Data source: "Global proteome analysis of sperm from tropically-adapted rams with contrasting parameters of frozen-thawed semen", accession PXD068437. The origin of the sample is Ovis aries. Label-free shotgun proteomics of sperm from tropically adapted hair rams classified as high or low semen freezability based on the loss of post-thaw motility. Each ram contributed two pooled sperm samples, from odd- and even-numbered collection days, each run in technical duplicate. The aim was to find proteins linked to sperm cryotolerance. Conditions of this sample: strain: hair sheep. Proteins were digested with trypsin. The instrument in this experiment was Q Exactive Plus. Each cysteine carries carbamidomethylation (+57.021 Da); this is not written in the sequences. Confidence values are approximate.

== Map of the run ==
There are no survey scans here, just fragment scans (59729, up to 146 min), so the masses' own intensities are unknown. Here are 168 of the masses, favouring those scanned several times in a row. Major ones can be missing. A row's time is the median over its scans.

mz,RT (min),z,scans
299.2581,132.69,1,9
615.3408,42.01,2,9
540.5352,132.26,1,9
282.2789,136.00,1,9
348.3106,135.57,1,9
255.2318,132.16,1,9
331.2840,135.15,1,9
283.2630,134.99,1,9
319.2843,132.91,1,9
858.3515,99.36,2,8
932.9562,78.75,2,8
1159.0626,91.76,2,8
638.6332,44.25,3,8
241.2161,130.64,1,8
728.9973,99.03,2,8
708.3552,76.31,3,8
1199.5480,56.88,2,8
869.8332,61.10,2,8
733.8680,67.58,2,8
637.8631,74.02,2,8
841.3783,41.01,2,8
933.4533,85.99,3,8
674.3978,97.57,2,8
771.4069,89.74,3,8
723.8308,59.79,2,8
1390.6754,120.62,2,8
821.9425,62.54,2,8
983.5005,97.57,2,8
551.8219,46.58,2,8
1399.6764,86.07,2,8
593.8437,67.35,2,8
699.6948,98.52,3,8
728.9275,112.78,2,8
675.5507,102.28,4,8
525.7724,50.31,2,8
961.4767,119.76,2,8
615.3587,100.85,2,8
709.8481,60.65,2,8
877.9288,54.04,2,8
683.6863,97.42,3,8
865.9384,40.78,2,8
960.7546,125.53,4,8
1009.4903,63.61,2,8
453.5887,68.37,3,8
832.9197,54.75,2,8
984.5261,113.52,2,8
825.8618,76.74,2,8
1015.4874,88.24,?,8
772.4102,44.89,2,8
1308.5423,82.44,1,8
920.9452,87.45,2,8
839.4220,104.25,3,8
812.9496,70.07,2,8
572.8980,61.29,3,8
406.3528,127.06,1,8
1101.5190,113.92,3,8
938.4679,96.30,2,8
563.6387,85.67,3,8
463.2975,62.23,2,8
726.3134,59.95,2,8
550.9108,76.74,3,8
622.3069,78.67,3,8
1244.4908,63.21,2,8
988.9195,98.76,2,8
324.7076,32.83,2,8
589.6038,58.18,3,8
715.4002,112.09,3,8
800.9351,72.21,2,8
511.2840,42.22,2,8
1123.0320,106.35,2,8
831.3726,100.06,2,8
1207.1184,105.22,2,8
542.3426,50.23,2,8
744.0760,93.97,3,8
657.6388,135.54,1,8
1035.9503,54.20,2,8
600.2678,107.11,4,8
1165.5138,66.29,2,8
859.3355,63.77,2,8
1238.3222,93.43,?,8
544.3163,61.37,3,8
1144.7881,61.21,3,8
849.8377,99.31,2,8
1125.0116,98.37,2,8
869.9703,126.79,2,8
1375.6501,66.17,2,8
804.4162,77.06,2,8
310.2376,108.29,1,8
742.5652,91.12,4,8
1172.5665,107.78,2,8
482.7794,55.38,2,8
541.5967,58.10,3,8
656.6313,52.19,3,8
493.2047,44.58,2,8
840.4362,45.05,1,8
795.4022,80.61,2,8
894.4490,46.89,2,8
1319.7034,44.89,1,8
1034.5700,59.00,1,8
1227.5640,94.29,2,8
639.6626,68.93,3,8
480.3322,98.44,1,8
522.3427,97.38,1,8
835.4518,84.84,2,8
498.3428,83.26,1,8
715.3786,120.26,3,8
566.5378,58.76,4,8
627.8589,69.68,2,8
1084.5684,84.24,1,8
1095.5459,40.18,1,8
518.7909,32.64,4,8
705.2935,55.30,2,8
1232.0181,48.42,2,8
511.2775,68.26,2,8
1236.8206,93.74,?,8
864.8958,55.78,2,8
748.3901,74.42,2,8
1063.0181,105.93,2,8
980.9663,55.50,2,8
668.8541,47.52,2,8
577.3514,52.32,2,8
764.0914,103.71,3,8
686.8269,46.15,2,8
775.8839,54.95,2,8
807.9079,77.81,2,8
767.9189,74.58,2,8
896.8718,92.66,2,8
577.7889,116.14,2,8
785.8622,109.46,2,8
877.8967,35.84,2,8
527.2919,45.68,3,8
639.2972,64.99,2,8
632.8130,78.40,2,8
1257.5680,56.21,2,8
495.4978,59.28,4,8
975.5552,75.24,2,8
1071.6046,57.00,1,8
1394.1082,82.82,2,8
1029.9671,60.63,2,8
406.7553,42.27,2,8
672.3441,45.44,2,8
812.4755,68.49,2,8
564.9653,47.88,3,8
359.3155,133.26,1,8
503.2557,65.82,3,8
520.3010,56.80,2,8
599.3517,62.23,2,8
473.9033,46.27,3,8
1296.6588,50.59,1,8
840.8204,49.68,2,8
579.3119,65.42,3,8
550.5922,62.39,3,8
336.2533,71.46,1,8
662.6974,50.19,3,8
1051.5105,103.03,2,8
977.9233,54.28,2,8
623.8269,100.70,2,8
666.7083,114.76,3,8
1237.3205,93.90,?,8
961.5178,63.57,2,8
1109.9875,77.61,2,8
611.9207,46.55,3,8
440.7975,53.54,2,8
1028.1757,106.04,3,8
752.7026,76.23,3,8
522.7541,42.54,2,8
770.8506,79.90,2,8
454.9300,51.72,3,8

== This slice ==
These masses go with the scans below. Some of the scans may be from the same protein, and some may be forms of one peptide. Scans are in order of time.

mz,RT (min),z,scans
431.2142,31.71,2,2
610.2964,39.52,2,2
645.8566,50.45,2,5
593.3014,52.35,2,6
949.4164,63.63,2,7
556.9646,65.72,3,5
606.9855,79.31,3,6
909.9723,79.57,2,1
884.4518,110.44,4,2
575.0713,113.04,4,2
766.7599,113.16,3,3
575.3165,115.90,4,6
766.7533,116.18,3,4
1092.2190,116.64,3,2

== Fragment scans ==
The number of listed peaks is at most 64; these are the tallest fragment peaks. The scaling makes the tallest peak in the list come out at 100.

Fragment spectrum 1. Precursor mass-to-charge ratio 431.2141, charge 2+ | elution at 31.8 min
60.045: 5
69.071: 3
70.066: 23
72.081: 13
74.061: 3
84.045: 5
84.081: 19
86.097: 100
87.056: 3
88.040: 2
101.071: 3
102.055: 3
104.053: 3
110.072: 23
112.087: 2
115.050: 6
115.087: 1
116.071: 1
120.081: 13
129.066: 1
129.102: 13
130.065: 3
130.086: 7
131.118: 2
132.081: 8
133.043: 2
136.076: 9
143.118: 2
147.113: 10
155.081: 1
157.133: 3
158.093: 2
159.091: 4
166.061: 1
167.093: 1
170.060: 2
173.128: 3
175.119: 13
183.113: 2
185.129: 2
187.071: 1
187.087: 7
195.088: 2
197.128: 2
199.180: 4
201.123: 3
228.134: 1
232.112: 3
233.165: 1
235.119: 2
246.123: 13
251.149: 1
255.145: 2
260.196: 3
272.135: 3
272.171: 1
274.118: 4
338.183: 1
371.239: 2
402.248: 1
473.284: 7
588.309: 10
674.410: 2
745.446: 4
Best hit: SWDAINR (98%)
From: Prolylcarboxypeptidase (PRCP, A0AC11CM30)
Ion assignments: immonium L/I at 86.097 | a2 at 246.123 | y1 at 175.119 | y5 at 588.309 | y4 at 473.284 | a1 at 60.045 | immonium W at 159.091 | b2 at 274.118 | immonium N at 87.056 | y2-NH3 at 272.135 | y1-NH3 at 158.093 | immonium D at 88.040 | immonium R-NH3 at 112.087 | y3 at 402.248

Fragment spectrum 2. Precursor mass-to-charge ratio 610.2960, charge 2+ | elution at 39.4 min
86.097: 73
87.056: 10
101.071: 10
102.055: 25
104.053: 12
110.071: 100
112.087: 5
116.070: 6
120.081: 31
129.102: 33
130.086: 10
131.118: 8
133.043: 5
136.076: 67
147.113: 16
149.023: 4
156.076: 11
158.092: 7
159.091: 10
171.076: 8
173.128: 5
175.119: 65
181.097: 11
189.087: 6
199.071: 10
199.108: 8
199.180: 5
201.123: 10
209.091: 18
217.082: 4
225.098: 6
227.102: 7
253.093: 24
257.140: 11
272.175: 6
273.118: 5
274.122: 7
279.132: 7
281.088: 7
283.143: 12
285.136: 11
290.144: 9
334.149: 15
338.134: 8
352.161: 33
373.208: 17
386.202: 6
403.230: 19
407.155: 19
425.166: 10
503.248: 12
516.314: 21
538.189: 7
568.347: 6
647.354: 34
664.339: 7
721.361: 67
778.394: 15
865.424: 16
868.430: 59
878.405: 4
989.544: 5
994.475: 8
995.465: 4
Best hit: VDHFGFNIDR (99%)
From: Prolylcarboxypeptidase (PRCP, A0AC11CM30)
Ion assignments: immonium H at 110.071 | immonium L/I at 86.097 | y6 at 721.361 | y1 at 175.119 | y7 at 868.430 | b3 at 352.161 | immonium F at 120.081 | int. DH at 253.093 | y3 at 403.230 | b3-H2O at 334.149 | y8^2 at 503.248 | int. HF-CO at 257.140 | int. HF at 285.136 | immonium N at 87.056 | y2 at 290.144 | y5 at 664.339 | y1-NH3 at 158.092 | int. DH-CO at 225.098 | y3-NH3 at 386.202 | y2-NH3 at 273.118 | immonium R-NH3 at 112.087

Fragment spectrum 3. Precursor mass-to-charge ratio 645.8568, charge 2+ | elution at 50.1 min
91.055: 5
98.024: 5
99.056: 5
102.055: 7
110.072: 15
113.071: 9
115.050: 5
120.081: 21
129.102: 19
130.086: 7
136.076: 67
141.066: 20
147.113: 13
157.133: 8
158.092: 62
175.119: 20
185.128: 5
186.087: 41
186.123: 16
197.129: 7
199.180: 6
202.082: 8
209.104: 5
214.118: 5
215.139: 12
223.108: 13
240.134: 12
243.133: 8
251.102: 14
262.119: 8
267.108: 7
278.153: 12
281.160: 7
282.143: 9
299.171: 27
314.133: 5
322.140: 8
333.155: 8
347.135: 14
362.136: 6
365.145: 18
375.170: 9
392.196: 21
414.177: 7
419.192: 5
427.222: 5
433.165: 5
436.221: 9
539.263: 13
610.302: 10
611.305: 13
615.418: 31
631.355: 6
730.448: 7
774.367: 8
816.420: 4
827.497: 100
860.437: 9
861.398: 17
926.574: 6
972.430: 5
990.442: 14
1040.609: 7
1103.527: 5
Best hit: YSNVPDTLLLR (99%)
From: Prolylcarboxypeptidase (PRCP, A0AC11CM30)
Ion assignments: y7 at 827.497 | immonium Y at 136.076 | y1-NH3 at 158.092 | y5 at 615.418 | y1 at 175.119 | b3 at 365.145 | int. NV-CO at 186.123 | b3-H2O at 347.135 | b2 at 251.102 | a2 at 223.108 | int. TL at 215.139 | int. SN at 202.082 | int. VP at 197.129 | y6 at 730.448 | y9 at 1040.609 | y8 at 926.574 | int. PDTL at 427.222 | int. PDT at 314.133 | int. NV at 214.118

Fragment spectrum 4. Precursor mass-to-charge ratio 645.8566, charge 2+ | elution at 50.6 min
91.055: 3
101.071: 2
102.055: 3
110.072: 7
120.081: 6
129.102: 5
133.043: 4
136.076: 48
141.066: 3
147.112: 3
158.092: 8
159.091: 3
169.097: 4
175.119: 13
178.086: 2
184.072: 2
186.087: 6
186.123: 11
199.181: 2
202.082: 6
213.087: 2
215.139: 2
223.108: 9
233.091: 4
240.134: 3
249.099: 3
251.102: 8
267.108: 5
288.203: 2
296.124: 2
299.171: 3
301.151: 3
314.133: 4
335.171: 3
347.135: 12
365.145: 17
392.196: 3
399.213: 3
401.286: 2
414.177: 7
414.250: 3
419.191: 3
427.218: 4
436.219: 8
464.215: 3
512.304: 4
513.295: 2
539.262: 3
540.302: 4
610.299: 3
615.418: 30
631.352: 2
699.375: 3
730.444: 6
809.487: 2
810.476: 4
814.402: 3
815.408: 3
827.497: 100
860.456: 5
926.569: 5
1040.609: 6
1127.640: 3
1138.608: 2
The same precursor as scan 3. Recurring here: scan 3's b2, b3, y1, y5, y6, y7, y8 and y9.
Best hit: YSNVPDTLLLR (99%)
From: Prolylcarboxypeptidase (PRCP, A0AC11CM30)
Ion assignments: y7 at 827.497 | immonium Y at 136.076 | y5 at 615.418 | b3 at 365.145 | y1 at 175.119 | b3-H2O at 347.135 | a2 at 223.108 | y1-NH3 at 158.092 | b2 at 251.102 | a4 at 436.219 | int. SN at 202.082 | y9 at 1040.609 | y6 at 730.444 | y8 at 926.569 | int. PDTL at 427.218 | b2-H2O at 233.091 | int. PDTLL at 540.302 | int. PDT at 314.133 | y7-NH3 at 810.476 | y10 at 1127.640 | b4 at 464.215 | y7^2 at 414.250 | int. SNV at 301.151 | int. TL at 215.139 | int. PDT-H2O at 296.124 | y3 at 401.286 | y2 at 288.203 | int. SN-H2O at 184.072 | int. PD at 213.087 | y7-H2O at 809.487

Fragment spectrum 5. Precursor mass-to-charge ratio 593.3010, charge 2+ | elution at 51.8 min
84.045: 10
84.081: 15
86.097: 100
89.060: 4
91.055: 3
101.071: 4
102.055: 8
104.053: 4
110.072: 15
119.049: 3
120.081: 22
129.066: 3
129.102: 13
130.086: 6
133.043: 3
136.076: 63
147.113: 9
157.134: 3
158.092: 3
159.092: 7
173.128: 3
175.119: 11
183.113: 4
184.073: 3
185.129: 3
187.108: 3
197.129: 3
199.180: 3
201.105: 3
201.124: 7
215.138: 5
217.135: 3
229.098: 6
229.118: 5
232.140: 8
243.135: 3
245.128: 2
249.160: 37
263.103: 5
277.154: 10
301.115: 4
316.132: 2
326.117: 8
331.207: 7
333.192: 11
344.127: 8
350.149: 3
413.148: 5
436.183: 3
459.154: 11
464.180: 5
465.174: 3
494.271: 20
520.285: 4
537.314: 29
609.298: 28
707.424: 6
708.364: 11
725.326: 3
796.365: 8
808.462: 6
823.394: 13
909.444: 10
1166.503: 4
Best hit: YLIADNYWK (99%)
From: Prolylcarboxypeptidase (PRCP, A0AC11CM30)
Ion assignments: immonium L/I at 86.097 | immonium Y at 136.076 | a2 at 249.160 | immonium K-NH3 at 84.081 | y1-H2O at 129.102 | y2 at 333.192 | b2 at 277.154 | y7 at 909.444 | y1 at 147.113 | y6 at 796.365 | immonium W at 159.092 | y1-NH3 at 130.086 | int. ADNY at 464.180 | int. ADN at 301.115 | int. IA-CO at 157.134 | y5 at 725.326 | int. IA at 185.129 | int. YW at 350.149

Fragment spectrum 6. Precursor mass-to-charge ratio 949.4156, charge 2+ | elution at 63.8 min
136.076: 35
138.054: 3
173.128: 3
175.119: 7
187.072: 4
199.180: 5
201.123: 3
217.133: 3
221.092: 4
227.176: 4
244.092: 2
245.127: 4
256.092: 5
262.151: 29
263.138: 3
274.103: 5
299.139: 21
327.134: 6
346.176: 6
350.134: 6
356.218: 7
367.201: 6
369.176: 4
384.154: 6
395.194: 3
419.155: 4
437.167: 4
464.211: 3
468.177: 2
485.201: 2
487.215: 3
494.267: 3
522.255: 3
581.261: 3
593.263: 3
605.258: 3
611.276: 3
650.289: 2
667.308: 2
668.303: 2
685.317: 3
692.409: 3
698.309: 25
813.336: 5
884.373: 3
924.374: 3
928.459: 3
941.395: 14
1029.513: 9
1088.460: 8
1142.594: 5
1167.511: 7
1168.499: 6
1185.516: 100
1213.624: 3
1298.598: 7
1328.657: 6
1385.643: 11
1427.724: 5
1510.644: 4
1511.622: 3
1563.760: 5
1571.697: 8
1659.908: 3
Best hit: YYGESLPFGADSFSDSR (99%)
From: Prolylcarboxypeptidase (PRCP, A0AC11CM30)
Ion assignments: y11 at 1185.516 | immonium Y at 136.076 | y2 at 262.151 | y6 at 698.309 | a2 at 299.139 | y9 at 941.395 | y13 at 1385.643 | y15 at 1571.697 | y10 at 1088.460 | y11-H2O at 1167.511 | y1 at 175.119 | y12 at 1298.598 | b3 at 384.154 | b2 at 327.134 | int. YGE at 350.134 | y11-NH3 at 1168.499 | int. GES-H2O at 256.092 | int. GES at 274.103 | y7 at 813.336 | int. YG at 221.092 | int. YGES at 437.167 | int. GE at 187.072 | y2-NH3 at 245.127 | int. SL-CO at 173.128 | y11^2 at 593.263 | y8 at 884.373 | y9-NH3 at 924.374 | y4 at 464.211 | int. SL at 201.123 | y5 at 611.276 | int. GAD at 244.092

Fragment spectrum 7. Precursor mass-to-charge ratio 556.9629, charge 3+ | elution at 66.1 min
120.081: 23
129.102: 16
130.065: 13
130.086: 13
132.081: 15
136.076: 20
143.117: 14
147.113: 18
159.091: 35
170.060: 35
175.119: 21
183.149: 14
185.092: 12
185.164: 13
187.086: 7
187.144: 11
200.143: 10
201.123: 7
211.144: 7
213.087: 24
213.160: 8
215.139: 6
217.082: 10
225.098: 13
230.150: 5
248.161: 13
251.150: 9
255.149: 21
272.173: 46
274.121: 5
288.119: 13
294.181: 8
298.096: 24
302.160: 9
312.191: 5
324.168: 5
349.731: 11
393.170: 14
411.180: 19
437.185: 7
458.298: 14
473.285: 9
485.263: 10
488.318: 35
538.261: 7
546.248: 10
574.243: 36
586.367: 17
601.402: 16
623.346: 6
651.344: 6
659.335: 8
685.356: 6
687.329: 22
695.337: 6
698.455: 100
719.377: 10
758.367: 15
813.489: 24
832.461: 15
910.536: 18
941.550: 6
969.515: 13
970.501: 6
Best hit: WLSEALHLCTPLTK (99%)
From: Prolylcarboxypeptidase (PRCP, A0AC11CM30)
Ion assignments: a2 at 272.173 | immonium W at 159.091 | y1 at 147.113 | y1-H2O at 129.102 | y7 at 832.461 | y4 at 458.298 | y2 at 248.161 | y1-NH3 at 130.086 | y8 at 969.515 | y6 at 719.377 | y8^2 at 485.263 | y12^2 at 685.356 | y2-H2O at 230.150
Apparently also in the isolation window: HCLYIAPDPLTVLR [z=3] - y1 at 175.119 | b2 at 298.096 | b3 at 411.180 | y4 at 488.318 | b4 at 574.243 | y5 at 601.402 | b5 at 687.329 | y6 at 698.455 | b6 at 758.367 | y7 at 813.489 | y8 at 910.536

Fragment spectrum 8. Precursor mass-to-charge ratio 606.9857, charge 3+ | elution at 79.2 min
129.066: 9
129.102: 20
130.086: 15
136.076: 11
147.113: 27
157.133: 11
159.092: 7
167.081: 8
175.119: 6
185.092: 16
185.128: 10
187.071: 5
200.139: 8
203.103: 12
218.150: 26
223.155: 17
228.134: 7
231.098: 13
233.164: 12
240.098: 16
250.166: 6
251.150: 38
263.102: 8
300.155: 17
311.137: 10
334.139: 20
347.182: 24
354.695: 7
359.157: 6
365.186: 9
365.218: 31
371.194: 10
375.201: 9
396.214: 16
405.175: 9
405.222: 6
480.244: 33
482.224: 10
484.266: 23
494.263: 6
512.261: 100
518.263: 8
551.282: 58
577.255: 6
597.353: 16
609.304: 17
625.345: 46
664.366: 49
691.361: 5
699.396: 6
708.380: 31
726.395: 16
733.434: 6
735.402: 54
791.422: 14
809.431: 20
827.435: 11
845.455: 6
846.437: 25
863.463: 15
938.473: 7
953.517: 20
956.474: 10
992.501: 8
Best hit: HLNFLTTEQALADFAK (99%)
From: Prolylcarboxypeptidase (PRCP, A0AC11CM30)
Ion assignments: b4 at 512.261 | y5 at 551.282 | y7 at 735.402 | y6 at 664.366 | b5 at 625.345 | b2 at 251.150 | y4 at 480.244 | b6-H2O at 708.380 | y3 at 365.218 | y1 at 147.113 | y2 at 218.150 | y8-NH3 at 846.437 | b3-H2O at 347.182 | a4 at 484.266 | int. ADF at 334.139 | y1-H2O at 129.102 | b7-H2O at 809.431 | int. LAD at 300.155 | a2 at 223.155 | int. TT-H2O at 185.092 | a5 at 597.353 | b6 at 726.395 | y1-NH3 at 130.086 | y8 at 863.463 | int. TE at 231.098 | int. TT at 203.103 | int. AL-CO at 157.133 | b7 at 827.435 | int. ALAD at 371.194 | int. AL at 185.128 | b8 at 956.474 | int. ADFA at 405.175 | int. LNF at 375.201 | y9 at 992.501 | int. DF at 263.102 | y2-H2O at 200.139 | b6-H2O^2 at 354.695 | b8-H2O at 938.473 | int. LN at 228.134 | b7-H2O^2 at 405.222 | y8-H2O at 845.455 | int. TEQ at 359.157 | int. AD at 187.071

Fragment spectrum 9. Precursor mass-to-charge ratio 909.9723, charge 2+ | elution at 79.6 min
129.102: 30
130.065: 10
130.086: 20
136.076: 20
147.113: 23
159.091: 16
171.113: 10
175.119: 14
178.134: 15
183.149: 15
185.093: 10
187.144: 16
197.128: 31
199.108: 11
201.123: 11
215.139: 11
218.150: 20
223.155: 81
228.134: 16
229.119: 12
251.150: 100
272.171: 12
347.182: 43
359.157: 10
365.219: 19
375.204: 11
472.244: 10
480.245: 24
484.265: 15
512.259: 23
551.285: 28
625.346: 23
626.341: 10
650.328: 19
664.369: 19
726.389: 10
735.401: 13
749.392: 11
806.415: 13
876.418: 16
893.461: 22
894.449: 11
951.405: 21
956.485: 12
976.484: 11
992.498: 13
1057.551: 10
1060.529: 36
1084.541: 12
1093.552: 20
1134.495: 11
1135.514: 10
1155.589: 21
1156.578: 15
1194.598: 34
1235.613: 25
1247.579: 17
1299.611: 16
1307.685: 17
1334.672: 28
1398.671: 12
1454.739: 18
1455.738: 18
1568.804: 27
Same neutral mass as scan 8, in a different charge state and at about the same time. The peaks in common include scan 8's y1, y2, y3, y4, y5, y6, y7 and y9.
Best hit: HLNFLTTEQALADFAK (99%)
From: Prolylcarboxypeptidase (PRCP, A0AC11CM30)
Ion assignments: b2 at 251.150 | a2 at 223.155 | b3-H2O at 347.182 | y11 at 1194.598 | y1-H2O at 129.102 | y5 at 551.285 | y14 at 1568.804 | y4 at 480.245 | b4 at 512.259 | y1 at 147.113 | b5 at 625.346 | b10 at 1155.589 | y1-NH3 at 130.086 | y10 at 1093.552 | y2 at 218.150 | y3 at 365.219 | y6 at 664.369 | b13 at 1454.739 | b13 13C at 1455.738 | y12 at 1307.685 | int. LN at 228.134 | a4 at 484.265 | y9 at 992.498 | y7 at 735.401 | b9 at 1084.541 | b8 at 956.485 | y2-NH3 at 201.123 | int. LNF at 375.204 | b6 at 726.389 | int. TEQ at 359.157
Apparently also in the isolation window: LTTPTYGDLNHLVSATM[Oxidation]SGVTTCLR [z=3] - y1 at 175.119 | b2 at 215.139 | y5 at 650.328 | y7 at 806.415 | y12 at 1299.611 | y13 at 1398.671

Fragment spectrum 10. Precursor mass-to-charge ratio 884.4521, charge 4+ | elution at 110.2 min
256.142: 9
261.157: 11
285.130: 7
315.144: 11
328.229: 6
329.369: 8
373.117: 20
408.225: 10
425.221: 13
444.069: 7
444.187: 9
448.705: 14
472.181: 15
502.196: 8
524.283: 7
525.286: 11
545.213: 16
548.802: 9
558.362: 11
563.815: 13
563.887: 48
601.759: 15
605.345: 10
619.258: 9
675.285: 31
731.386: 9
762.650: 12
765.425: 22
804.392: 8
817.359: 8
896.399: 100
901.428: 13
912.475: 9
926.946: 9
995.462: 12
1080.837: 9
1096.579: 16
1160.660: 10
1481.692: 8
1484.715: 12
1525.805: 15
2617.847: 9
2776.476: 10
Best hit: MKYPHLVVGALASSAPIWQFNDLVPCDVFMK via the M+1 peak (90%)
From: Prolylcarboxypeptidase (PRCP, A0AC11CM30)
Ion assignments: y7 at 896.399 | int. PCD at 373.117 | b10 at 1096.579 | int. VPCD at 472.181 | b15 at 1525.805 | y7^2 at 448.705 | y3 at 425.221 | y8 at 995.462 | y12 at 1484.715 | y4 13C at 525.286 | b11^2 at 605.345 | int. PCDVF at 619.258 | b25^3 at 912.475 | b10^2 at 548.802 | y4 at 524.283

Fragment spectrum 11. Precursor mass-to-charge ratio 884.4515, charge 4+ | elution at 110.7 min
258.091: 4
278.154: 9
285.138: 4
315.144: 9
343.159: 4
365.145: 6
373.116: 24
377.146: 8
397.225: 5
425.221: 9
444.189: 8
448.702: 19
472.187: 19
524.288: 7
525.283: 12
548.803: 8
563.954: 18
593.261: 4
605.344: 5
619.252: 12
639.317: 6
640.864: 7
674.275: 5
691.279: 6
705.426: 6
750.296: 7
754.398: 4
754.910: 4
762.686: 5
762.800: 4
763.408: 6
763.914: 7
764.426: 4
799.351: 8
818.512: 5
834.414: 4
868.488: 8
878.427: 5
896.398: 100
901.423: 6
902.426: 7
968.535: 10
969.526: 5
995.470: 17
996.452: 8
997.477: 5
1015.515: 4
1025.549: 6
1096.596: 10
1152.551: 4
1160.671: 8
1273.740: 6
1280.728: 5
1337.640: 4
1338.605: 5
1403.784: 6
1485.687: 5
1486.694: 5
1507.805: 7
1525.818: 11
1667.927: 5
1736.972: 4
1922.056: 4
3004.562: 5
Best hit: MKYPHLVVGALASSAPIWQFNDLVPCDVFMK via the M+1 peak (90%) or MKYPHLVVGALASSAPIWQFN[Deamidated]DLVPCDVFMK (10%)
From: Prolylcarboxypeptidase (PRCP, A0AC11CM30)
Ion assignments, taking the likeliest candidate: y7 at 896.398 | int. PCD at 373.116 | y7^2 at 448.702 | int. VPCD at 472.187 | y8 at 995.470 | int. PCDVF at 619.252 | int. PIWQ at 525.283 | b15 at 1525.818 | b10 at 1096.596 | b8 at 968.535 | y3 at 425.221 | y2 at 278.154 | int. WQ at 315.144 | y6 at 799.351 | int. FND at 377.146 | b17^2 at 868.488 | b10^2 at 548.803 | b12^2 at 640.864 | b15^2 13C at 763.914 | b15-H2O at 1507.805 | y4 at 524.288 | int. PCDVFM at 750.296 | b15^2 at 763.408 | b9 at 1025.549 | y5 at 639.317 | b11^2 at 605.344 | int. PIW at 397.225 | b12 at 1280.728 | y11 at 1337.640 | int. PC at 258.091 | b15-H2O^2 at 754.398 | b15-NH3^2 at 754.910 | int. NDL at 343.159 | b18 at 1922.056

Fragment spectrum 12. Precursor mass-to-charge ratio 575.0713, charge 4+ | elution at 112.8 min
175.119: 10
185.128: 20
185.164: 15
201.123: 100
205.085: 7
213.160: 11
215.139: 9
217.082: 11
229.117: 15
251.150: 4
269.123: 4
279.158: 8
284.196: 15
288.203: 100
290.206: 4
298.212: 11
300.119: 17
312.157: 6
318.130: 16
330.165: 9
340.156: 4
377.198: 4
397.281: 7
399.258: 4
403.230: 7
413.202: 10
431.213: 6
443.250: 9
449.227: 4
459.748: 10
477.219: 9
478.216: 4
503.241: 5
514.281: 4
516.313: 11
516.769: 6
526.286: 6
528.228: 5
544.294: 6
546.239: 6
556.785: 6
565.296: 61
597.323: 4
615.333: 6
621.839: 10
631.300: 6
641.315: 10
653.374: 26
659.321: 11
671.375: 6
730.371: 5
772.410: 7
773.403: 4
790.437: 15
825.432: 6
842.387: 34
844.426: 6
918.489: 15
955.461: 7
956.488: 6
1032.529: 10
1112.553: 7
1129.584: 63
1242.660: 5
Best hit: DITDTLLAIVIPNGAHHLDLR (98%)
From: Prolylcarboxypeptidase (PRCP, A0AC11CM30)
Ion assignments: y2 at 288.203 | a2 at 201.123 | y10 at 1129.584 | y10^2 at 565.296 | y5 at 653.374 | int. LA at 185.128 | int. TDT-H2O at 300.119 | int. TDT at 318.130 | int. AIV at 284.196 | y6 at 790.437 | b2 at 229.117 | int. IV-CO at 185.164 | y8 at 918.489 | b6 at 659.321 | int. IV at 213.160 | int. TD at 217.082 | int. LLA at 298.212 | y4 at 516.313 | y1 at 175.119 | y9 at 1032.529 | b6-H2O at 641.315 | y11^2 at 621.839 | y8^2 at 459.748 | int. IT at 215.139 | b3 at 330.165 | int. PNGAH at 477.219 | int. DTLL at 443.250 | y3 at 403.230 | b7 at 772.410 | y10-NH3 at 1112.553 | int. LAIV at 397.281 | y10-NH3^2 at 556.785 | b8-H2O at 825.432 | y9^2 at 516.769 | b3-H2O at 312.157 | y12^2 at 671.375 | b5 at 546.239 | int. ITDT at 431.213 | b5-H2O at 528.228 | y11 at 1242.660 | y10^3 at 377.198 | y6-NH3 at 773.403 | int. TLLA at 399.258 | int. HL at 251.150 | int. PNG at 269.123

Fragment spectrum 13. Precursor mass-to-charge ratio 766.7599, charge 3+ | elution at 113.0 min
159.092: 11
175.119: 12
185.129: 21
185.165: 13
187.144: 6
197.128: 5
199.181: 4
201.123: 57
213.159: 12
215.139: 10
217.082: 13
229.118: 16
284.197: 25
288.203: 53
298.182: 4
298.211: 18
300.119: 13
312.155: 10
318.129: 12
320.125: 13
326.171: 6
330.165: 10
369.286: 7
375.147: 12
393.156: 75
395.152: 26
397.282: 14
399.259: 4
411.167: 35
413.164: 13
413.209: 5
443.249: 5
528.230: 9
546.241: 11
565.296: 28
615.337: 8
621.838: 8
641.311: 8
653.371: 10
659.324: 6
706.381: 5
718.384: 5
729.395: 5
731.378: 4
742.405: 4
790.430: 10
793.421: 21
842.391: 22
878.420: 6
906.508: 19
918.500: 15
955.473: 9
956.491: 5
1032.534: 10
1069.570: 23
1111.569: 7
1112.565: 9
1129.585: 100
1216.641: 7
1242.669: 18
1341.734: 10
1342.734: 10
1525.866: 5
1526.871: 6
Best hit: DITDTLLAIVIPNGAHHLDLR via the M+1 peak (99%)
From: Prolylcarboxypeptidase (PRCP, A0AC11CM30)
Ion assignments: y10 at 1129.585 | a2 at 201.123 | y2 at 288.203 | y10^2 at 565.296 | int. AIV at 284.197 | int. LA at 185.129 | int. LLA at 298.211 | y11 at 1242.669 | b2 at 229.118 | int. LAIV at 397.282 | int. TDT-H2O at 300.119 | int. TD at 217.082 | int. IV-CO at 185.165 | y1 at 175.119 | int. TDT at 318.129 | int. IV at 213.159 | b5 at 546.241 | y12 13C at 1342.734 | int. IT at 215.139 | b3 at 330.165 | y9 at 1032.534 | y5 at 653.371 | y6 at 790.430 | b3-H2O at 312.155 | y12 at 1341.734 | b5-H2O at 528.230 | y10-NH3 at 1112.565 | b6-H2O at 641.311 | y11^2 at 621.838 | y10-H2O at 1111.569 | y14 13C at 1526.871 | int. IT-CO at 187.144 | b6 at 659.324 | y14 at 1525.866 | int. DTLL at 443.249 | int. IT-H2O at 197.128 | int. TLLA at 399.259

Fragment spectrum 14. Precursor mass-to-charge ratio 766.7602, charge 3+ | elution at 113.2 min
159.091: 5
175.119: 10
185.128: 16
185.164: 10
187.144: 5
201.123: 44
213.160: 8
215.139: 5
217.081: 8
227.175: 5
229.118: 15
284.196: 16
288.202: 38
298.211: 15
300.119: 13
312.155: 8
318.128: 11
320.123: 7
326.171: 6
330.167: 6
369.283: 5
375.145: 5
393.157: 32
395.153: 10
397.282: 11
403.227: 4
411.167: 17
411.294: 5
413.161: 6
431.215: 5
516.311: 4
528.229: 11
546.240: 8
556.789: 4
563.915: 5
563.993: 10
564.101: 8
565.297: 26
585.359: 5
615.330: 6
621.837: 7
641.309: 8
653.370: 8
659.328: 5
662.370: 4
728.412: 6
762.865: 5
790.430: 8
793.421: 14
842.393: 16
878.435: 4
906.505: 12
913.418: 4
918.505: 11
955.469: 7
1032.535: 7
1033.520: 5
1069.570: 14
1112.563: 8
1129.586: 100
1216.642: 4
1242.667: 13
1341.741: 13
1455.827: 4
Best hit: DITDTLLAIVIPNGAHHLDLR via the M+1 peak (99%)
From: Prolylcarboxypeptidase (PRCP, A0AC11CM30)
Ion assignments: y10 at 1129.586 | a2 at 201.123 | y2 at 288.202 | y10^2 at 565.297 | int. AIV at 284.196 | int. LA at 185.128 | int. LLA at 298.211 | b2 at 229.118 | int. TDT-H2O at 300.119 | y12 at 1341.741 | y11 at 1242.667 | int. TDT at 318.128 | int. LAIV at 397.282 | b5-H2O at 528.229 | int. IV-CO at 185.164 | y1 at 175.119 | b6-H2O at 641.309 | y10-NH3 at 1112.563 | b5 at 546.240 | int. IV at 213.160 | b3-H2O at 312.155 | y6 at 790.430 | y5 at 653.370 | int. TD at 217.081 | y9 at 1032.535 | y11^2 at 621.837 | b3 at 330.167 | int. IT at 215.139 | int. ITDT at 431.215 | b6 at 659.328 | int. LLAI at 411.294 | int. IT-CO at 187.144 | int. LL at 227.175 | y4 at 516.311 | y10-NH3^2 at 556.789 | y3 at 403.227 | y12-H2O^2 at 662.370

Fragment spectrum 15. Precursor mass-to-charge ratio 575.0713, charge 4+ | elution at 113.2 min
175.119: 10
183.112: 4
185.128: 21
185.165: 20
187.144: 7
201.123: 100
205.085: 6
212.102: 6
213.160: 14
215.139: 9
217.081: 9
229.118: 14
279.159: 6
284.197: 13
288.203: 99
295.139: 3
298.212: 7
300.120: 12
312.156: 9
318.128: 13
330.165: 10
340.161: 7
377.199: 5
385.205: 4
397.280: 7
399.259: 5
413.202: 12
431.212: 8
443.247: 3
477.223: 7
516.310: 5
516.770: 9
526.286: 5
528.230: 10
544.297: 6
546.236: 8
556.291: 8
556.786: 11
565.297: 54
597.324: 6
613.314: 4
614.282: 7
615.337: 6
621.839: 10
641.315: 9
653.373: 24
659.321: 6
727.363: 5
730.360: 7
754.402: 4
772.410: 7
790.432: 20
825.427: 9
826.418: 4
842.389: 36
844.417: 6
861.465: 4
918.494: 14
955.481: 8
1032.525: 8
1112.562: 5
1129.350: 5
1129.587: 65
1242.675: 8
Same precursor as scan 12 and at about the same time. Recurring here: scan 12's y8, y9, y9^2, y10, y10^2, y10^3, y11 and y11^2.
Best hit: DITDTLLAIVIPNGAHHLDLR (98%)
From: Prolylcarboxypeptidase (PRCP, A0AC11CM30)
Ion assignments: a2 at 201.123 | y2 at 288.203 | y10 at 1129.587 | y10^2 at 565.297 | y5 at 653.373 | int. LA at 185.128 | int. IV-CO at 185.165 | y6 at 790.432 | b2 at 229.118 | int. IV at 213.160 | y8 at 918.494 | int. AIV at 284.197 | int. TDT at 318.128 | int. TDT-H2O at 300.120 | y10-NH3^2 at 556.786 | b3 at 330.165 | y11^2 at 621.839 | b5-H2O at 528.230 | y1 at 175.119 | y9^2 at 516.770 | b8-H2O at 825.427 | int. TD at 217.081 | b3-H2O at 312.156 | int. IT at 215.139 | b6-H2O at 641.315 | int. ITDT at 431.212 | y10-H2O^2 at 556.291 | b5 at 546.236 | y11 at 1242.675 | y9 at 1032.525 | int. LAIV at 397.280 | int. PNGAHH at 614.282 | int. LLA at 298.212 | int. PNGA at 340.161 | int. PNGAH at 477.223 | b7 at 772.410 | int. IT-CO at 187.144 | b6 at 659.321 | int. PN at 212.102 | y10^3 at 377.199 | y4 at 516.310 | int. TLLA at 399.259 | y10-NH3 at 1112.562 | y7 at 861.465 | b7-H2O at 754.402 | int. DTLL at 443.247

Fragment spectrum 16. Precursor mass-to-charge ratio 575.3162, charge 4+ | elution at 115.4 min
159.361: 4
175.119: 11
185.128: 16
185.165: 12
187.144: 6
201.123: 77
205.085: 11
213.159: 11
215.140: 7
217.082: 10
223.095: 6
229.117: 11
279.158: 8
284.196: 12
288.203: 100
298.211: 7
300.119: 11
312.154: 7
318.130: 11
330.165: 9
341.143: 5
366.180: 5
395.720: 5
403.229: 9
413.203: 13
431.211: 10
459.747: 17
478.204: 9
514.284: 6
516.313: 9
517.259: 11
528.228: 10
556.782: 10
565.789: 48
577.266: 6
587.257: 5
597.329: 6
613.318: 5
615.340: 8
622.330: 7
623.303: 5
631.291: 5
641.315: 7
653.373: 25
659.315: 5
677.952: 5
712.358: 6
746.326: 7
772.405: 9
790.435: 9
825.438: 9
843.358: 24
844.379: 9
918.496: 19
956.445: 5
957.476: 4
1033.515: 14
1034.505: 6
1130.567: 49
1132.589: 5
Against scan 12, the neutral mass is about 0.98 Da heavier. Recurring here: that scan's y1, y2, y3, y4, y5, y6, y8 and y8^2. Shifted by that mass, divided by the ion's charge: scan 12's y9 to 1033.515, y9^2 to 517.259, y10 to 1130.567, y10^2 to 565.789, y11^2 to 622.330.
Best hit: DITDTLLAIVIPN[Deamidated]GAHHLDLR (99%)
From: Prolylcarboxypeptidase (PRCP, A0AC11CM30)
Ion assignments: y2 at 288.203 | a2 at 201.123 | y10 at 1130.567 | y10^2 at 565.789 | y5 at 653.373 | y8 at 918.496 | y8^2 at 459.747 | int. LA at 185.128 | y9 at 1033.515 | int. IV-CO at 185.165 | int. AIV at 284.196 | int. IV at 213.159 | int. TDT-H2O at 300.119 | y1 at 175.119 | b2 at 229.117 | int. TDT at 318.130 | y9^2 at 517.259 | y10-H2O^2 at 556.782 | int. ITDT at 431.211 | b5-H2O at 528.228 | int. TD at 217.082 | b7 at 772.405 | y4 at 516.313 | b8-H2O at 825.438 | b3 at 330.165 | y3 at 403.229 | y6 at 790.435 | int. PN[Deamidated]GAH at 478.204 | int. IT at 215.140 | int. LLA at 298.211 | b3-H2O at 312.154 | y11^2 at 622.330 | b6-H2O at 641.315 | int. IT-CO at 187.144 | y11-H2O^2 at 613.318 | int. PN[Deamidated]GA at 341.143 | y6^2 at 395.720

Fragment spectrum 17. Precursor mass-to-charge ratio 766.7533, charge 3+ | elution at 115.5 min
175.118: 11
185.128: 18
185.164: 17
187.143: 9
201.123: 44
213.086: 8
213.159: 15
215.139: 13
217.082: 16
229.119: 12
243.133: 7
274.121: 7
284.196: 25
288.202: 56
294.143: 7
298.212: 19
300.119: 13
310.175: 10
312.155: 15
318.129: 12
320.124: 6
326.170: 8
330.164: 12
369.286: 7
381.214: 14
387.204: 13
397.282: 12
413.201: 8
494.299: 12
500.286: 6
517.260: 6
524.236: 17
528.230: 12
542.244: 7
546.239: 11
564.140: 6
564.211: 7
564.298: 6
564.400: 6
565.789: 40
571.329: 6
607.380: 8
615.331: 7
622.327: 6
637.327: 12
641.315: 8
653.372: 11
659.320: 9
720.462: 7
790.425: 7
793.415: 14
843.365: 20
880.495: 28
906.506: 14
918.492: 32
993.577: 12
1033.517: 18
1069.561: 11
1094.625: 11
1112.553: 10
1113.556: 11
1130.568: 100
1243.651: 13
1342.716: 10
Same neutral mass as scan 16, at another charge and at about the same time. Recurring here: that scan's y5, y6, y8, y9, y9^2, y10, y10^2 and y11^2.
Best hit: DITDTLLAIVIPN[Deamidated]GAHHLDLR (98%)
From: Prolylcarboxypeptidase (PRCP, A0AC11CM30)
Ion assignments: y10 at 1130.568 | y2 at 288.202 | a2 at 201.123 | y10^2 at 565.789 | y8 at 918.492 | int. AIV at 284.196 | int. LLA at 298.212 | int. LA at 185.128 | y9 at 1033.517 | int. IV-CO at 185.164 | int. TD at 217.082 | int. IV at 213.159 | b3-H2O at 312.155 | y11 at 1243.651 | int. IT at 215.139 | y6-NH3^2 at 387.204 | int. TDT-H2O at 300.119 | b3 at 330.164 | int. TDT at 318.129 | b2 at 229.119 | int. LAIV at 397.282 | b5-H2O at 528.230 | y10-NH3 at 1113.556 | y5 at 653.372 | b5 at 546.239 | y1 at 175.118 | y12 at 1342.716 | y10-H2O at 1112.553 | b6 at 659.320 | int. IT-CO at 187.143 | b6-H2O at 641.315 | int. PN[Deamidated] at 213.086 | int. IPN[Deamidated] at 326.170 | y6 at 790.425 | y11^2 at 622.327 | y9^2 at 517.260

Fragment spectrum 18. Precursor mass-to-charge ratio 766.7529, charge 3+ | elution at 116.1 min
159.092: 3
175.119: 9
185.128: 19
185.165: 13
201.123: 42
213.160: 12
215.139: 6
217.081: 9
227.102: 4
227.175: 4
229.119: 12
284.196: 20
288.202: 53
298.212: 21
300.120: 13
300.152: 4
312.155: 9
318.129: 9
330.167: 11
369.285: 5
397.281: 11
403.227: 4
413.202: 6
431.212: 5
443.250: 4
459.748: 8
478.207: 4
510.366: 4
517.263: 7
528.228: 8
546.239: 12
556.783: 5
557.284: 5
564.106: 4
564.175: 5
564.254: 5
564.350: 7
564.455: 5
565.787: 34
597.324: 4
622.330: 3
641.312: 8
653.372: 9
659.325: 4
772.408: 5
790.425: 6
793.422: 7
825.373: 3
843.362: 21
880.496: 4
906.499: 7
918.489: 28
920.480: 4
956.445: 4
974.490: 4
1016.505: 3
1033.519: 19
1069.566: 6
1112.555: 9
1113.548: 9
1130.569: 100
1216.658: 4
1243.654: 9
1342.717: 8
Same neutral mass as scan 16, in a different charge state. The peaks in common include that scan's y6, y8, y8^2, y9, y9^2, y10, y10^2 and y11^2.
Best hit: DITDTLLAIVIPN[Deamidated]GAHHLDLR (98%)
From: Prolylcarboxypeptidase (PRCP, A0AC11CM30)
Ion assignments: y10 at 1130.569 | y2 at 288.202 | a2 at 201.123 | y10^2 at 565.787 | y8 at 918.489 | int. LLA at 298.212 | int. AIV at 284.196 | int. LA at 185.128 | y9 at 1033.519 | int. TDT-H2O at 300.120 | int. IV-CO at 185.165 | int. IV at 213.160 | b2 at 229.119 | b5 at 546.239 | b3 at 330.167 | int. LAIV at 397.281 | int. TD at 217.081 | y10-NH3 at 1113.548 | y10-H2O at 1112.555 | b3-H2O at 312.155 | y11 at 1243.654 | y5 at 653.372 | y1 at 175.119 | int. TDT at 318.129 | y8^2 at 459.748 | b6-H2O at 641.312 | y12 at 1342.717 | b5-H2O at 528.228 | y9^2 at 517.263 | int. IT at 215.139 | y6 at 790.425 | y10-H2O^2 13C at 557.284 | int. ITDT at 431.212 | y10-H2O^2 at 556.783 | b7 at 772.408 | b6 at 659.325 | int. DTLL at 443.250 | y3 at 403.227 | int. LL at 227.175 | int. PN[Deamidated]GAH at 478.207 | y11^2 at 622.330

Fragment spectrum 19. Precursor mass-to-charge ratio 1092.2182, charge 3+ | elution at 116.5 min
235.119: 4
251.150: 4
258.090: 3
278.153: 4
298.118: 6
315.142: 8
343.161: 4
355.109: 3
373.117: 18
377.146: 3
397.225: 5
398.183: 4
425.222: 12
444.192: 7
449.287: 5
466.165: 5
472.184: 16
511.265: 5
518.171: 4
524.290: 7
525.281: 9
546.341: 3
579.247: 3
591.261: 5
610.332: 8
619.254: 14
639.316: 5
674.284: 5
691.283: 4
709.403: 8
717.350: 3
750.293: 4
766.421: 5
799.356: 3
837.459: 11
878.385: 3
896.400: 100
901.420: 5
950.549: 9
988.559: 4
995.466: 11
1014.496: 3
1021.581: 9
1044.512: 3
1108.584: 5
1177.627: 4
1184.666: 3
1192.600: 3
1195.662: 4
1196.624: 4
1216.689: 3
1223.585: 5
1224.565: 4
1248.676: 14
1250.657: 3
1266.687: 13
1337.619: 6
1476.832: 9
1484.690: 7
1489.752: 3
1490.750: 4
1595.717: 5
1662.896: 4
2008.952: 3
Best hit: YPHLVVGALASSAPIWQFNDLVPCDVFMK (99%)
From: Prolylcarboxypeptidase (PRCP, A0AC11CM30)
Ion assignments: y7 at 896.400 | int. PCD at 373.117 | int. VPCD at 472.184 | int. PCDVF at 619.254 | b13-H2O at 1248.676 | b13 at 1266.687 | y3 at 425.222 | b8 at 837.459 | y8 at 995.466 | int. PIWQ at 525.281 | b9 at 950.549 | b10 at 1021.581 | b15 at 1476.832 | b6 at 709.403 | b5 at 610.332 | y12 at 1484.690 | y4 at 524.290 | y11 at 1337.619 | y10 at 1223.585 | b7 at 766.421 | int. PIW at 397.225 | y5 at 639.316 | int. HLVV at 449.287 | b4 at 511.265 | y13-NH3 at 1595.717 | int. PCDVFM at 750.293 | int. NDL at 343.161 | b12-H2O at 1177.627 | int. PH at 235.119 | b27-NH3^2 at 1490.750 | b16 at 1662.896 | y2 at 278.153 | int. HL at 251.150 | b3 at 398.183 | y6 at 799.356 | y16 at 2008.952 | int. PHLVV at 546.341 | y7-H2O at 878.385 | int. FND at 377.146 | int. PC at 258.090

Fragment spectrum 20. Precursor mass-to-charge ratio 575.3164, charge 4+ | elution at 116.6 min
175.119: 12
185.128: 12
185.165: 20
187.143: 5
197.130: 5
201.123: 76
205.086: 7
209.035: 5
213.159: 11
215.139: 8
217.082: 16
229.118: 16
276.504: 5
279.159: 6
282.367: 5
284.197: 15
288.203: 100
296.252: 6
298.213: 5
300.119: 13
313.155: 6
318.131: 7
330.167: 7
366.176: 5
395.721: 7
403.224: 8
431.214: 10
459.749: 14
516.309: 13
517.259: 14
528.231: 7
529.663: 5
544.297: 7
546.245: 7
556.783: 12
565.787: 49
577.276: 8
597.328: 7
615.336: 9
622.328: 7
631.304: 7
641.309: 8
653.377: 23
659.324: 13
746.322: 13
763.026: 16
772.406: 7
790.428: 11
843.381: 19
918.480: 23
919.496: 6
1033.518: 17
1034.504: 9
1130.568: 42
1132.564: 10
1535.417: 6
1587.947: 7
Same neutral mass as scan 18, at another charge. Recurring here: that scan's y6, y8, y8^2, y9, y9^2, y10, y10^2 and y11^2.
Best hit: DITDTLLAIVIPN[Deamidated]GAHHLDLR (99%)
From: Prolylcarboxypeptidase (PRCP, A0AC11CM30)
Ion assignments: y2 at 288.203 | a2 at 201.123 | y10^2 at 565.787 | y10 at 1130.568 | y8 at 918.480 | y5 at 653.377 | int. IV-CO at 185.165 | y9 at 1033.518 | b2 at 229.118 | int. TD at 217.082 | int. AIV at 284.197 | y8^2 at 459.749 | y9^2 at 517.259 | y4 at 516.309 | int. TDT-H2O at 300.119 | b6 at 659.324 | y1 at 175.119 | y10-H2O^2 at 556.783 | int. LA at 185.128 | int. IV at 213.159 | y6 at 790.428 | int. ITDT at 431.214 | b6-H2O at 641.309 | y3 at 403.224 | int. IT at 215.139 | y11^2 at 622.328 | y6^2 at 395.721 | b5 at 546.245 | b7 at 772.406 | b5-H2O at 528.231 | int. TDT at 318.131 | b3 at 330.167 | int. HLD at 366.176 | int. LLA at 298.213 | int. IT-CO at 187.143

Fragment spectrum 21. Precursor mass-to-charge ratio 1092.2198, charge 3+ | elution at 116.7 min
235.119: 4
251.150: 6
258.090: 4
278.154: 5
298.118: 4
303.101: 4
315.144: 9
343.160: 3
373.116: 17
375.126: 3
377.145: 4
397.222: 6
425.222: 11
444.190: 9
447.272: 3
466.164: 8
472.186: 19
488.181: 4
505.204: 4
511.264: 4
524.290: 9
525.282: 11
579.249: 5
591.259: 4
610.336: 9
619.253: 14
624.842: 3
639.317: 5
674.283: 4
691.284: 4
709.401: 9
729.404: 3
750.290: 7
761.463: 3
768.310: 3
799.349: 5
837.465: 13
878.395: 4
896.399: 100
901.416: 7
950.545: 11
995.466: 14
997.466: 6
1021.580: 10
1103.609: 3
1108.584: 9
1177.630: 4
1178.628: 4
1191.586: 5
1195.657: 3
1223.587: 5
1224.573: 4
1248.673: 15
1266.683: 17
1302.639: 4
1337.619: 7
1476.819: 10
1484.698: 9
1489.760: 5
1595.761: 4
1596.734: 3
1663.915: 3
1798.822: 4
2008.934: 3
Same precursor as scan 19 and at about the same time. Shared peaks include that scan's y4, y5, y6, y7, y8, y10, y11 and y12.
Best hit: YPHLVVGALASSAPIWQFNDLVPCDVFMK (99%)
From: Prolylcarboxypeptidase (PRCP, A0AC11CM30)
Ion assignments: y7 at 896.399 | int. VPCD at 472.186 | int. PCD at 373.116 | b13 at 1266.683 | b13-H2O at 1248.673 | y8 at 995.466 | int. PCDVF at 619.253 | b8 at 837.465 | y3 at 425.222 | b9 at 950.545 | int. PIWQ at 525.282 | b15 at 1476.819 | b10 at 1021.580 | int. WQ at 315.144 | y4 at 524.290 | b5 at 610.336 | b6 at 709.401 | y12 at 1484.698 | y11 at 1337.619 | int. PCDVFM at 750.290 | int. HL at 251.150 | int. PIW at 397.222 | y2 at 278.154 | y5 at 639.317 | y6 at 799.349 | y10 at 1223.587 | y7-H2O at 878.395 | b4 at 511.264 | int. PH at 235.119 | b12-H2O 13C at 1178.628 | b12-H2O at 1177.630 | int. FND at 377.145 | int. PC at 258.090 | int. QFND at 505.204 | y14 at 1798.822 | int. NDL at 343.160 | b13-H2O^2 at 624.842 | b12 at 1195.657 | int. PHLV at 447.272

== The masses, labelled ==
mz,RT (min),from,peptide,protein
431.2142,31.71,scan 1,SWDAINR,PRCP
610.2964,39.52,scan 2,VDHFGFNIDR,PRCP
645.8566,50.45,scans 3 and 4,YSNVPDTLLLR,PRCP
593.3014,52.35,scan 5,YLIADNYWK,PRCP
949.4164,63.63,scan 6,YYGESLPFGADSFSDSR,PRCP
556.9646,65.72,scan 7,WLSEALHLCTPLTK,PRCP
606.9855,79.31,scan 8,HLNFLTTEQALADFAK,PRCP
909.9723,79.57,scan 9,HLNFLTTEQALADFAK,PRCP
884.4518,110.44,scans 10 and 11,MKYPHLVVGALASSAPIWQFNDLVPCDVFMK via the M+1 peak,PRCP
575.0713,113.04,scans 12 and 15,DITDTLLAIVIPNGAHHLDLR,PRCP
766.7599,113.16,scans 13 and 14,DITDTLLAIVIPNGAHHLDLR via the M+1 peak,PRCP
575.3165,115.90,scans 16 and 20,DITDTLLAIVIPN[Deamidated]GAHHLDLR,PRCP
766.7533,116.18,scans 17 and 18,DITDTLLAIVIPN[Deamidated]GAHHLDLR,PRCP
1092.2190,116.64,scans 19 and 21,YPHLVVGALASSAPIWQFNDLVPCDVFMK,PRCP

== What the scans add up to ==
- Scans 1, 2, 3, 4, 5, 6, 7, 8, 9, 10, 11, 12, 13, 14, 15, 16, 17, 18, 19, 20 and 21: 10 peptides of Prolylcarboxypeptidase (PRCP, A0AC11CM30). These scans cover residues 57-66, 72-80, 124-156, 190-220, 240-246, 256-269, 316-326 and 441-461 of its 510 residues.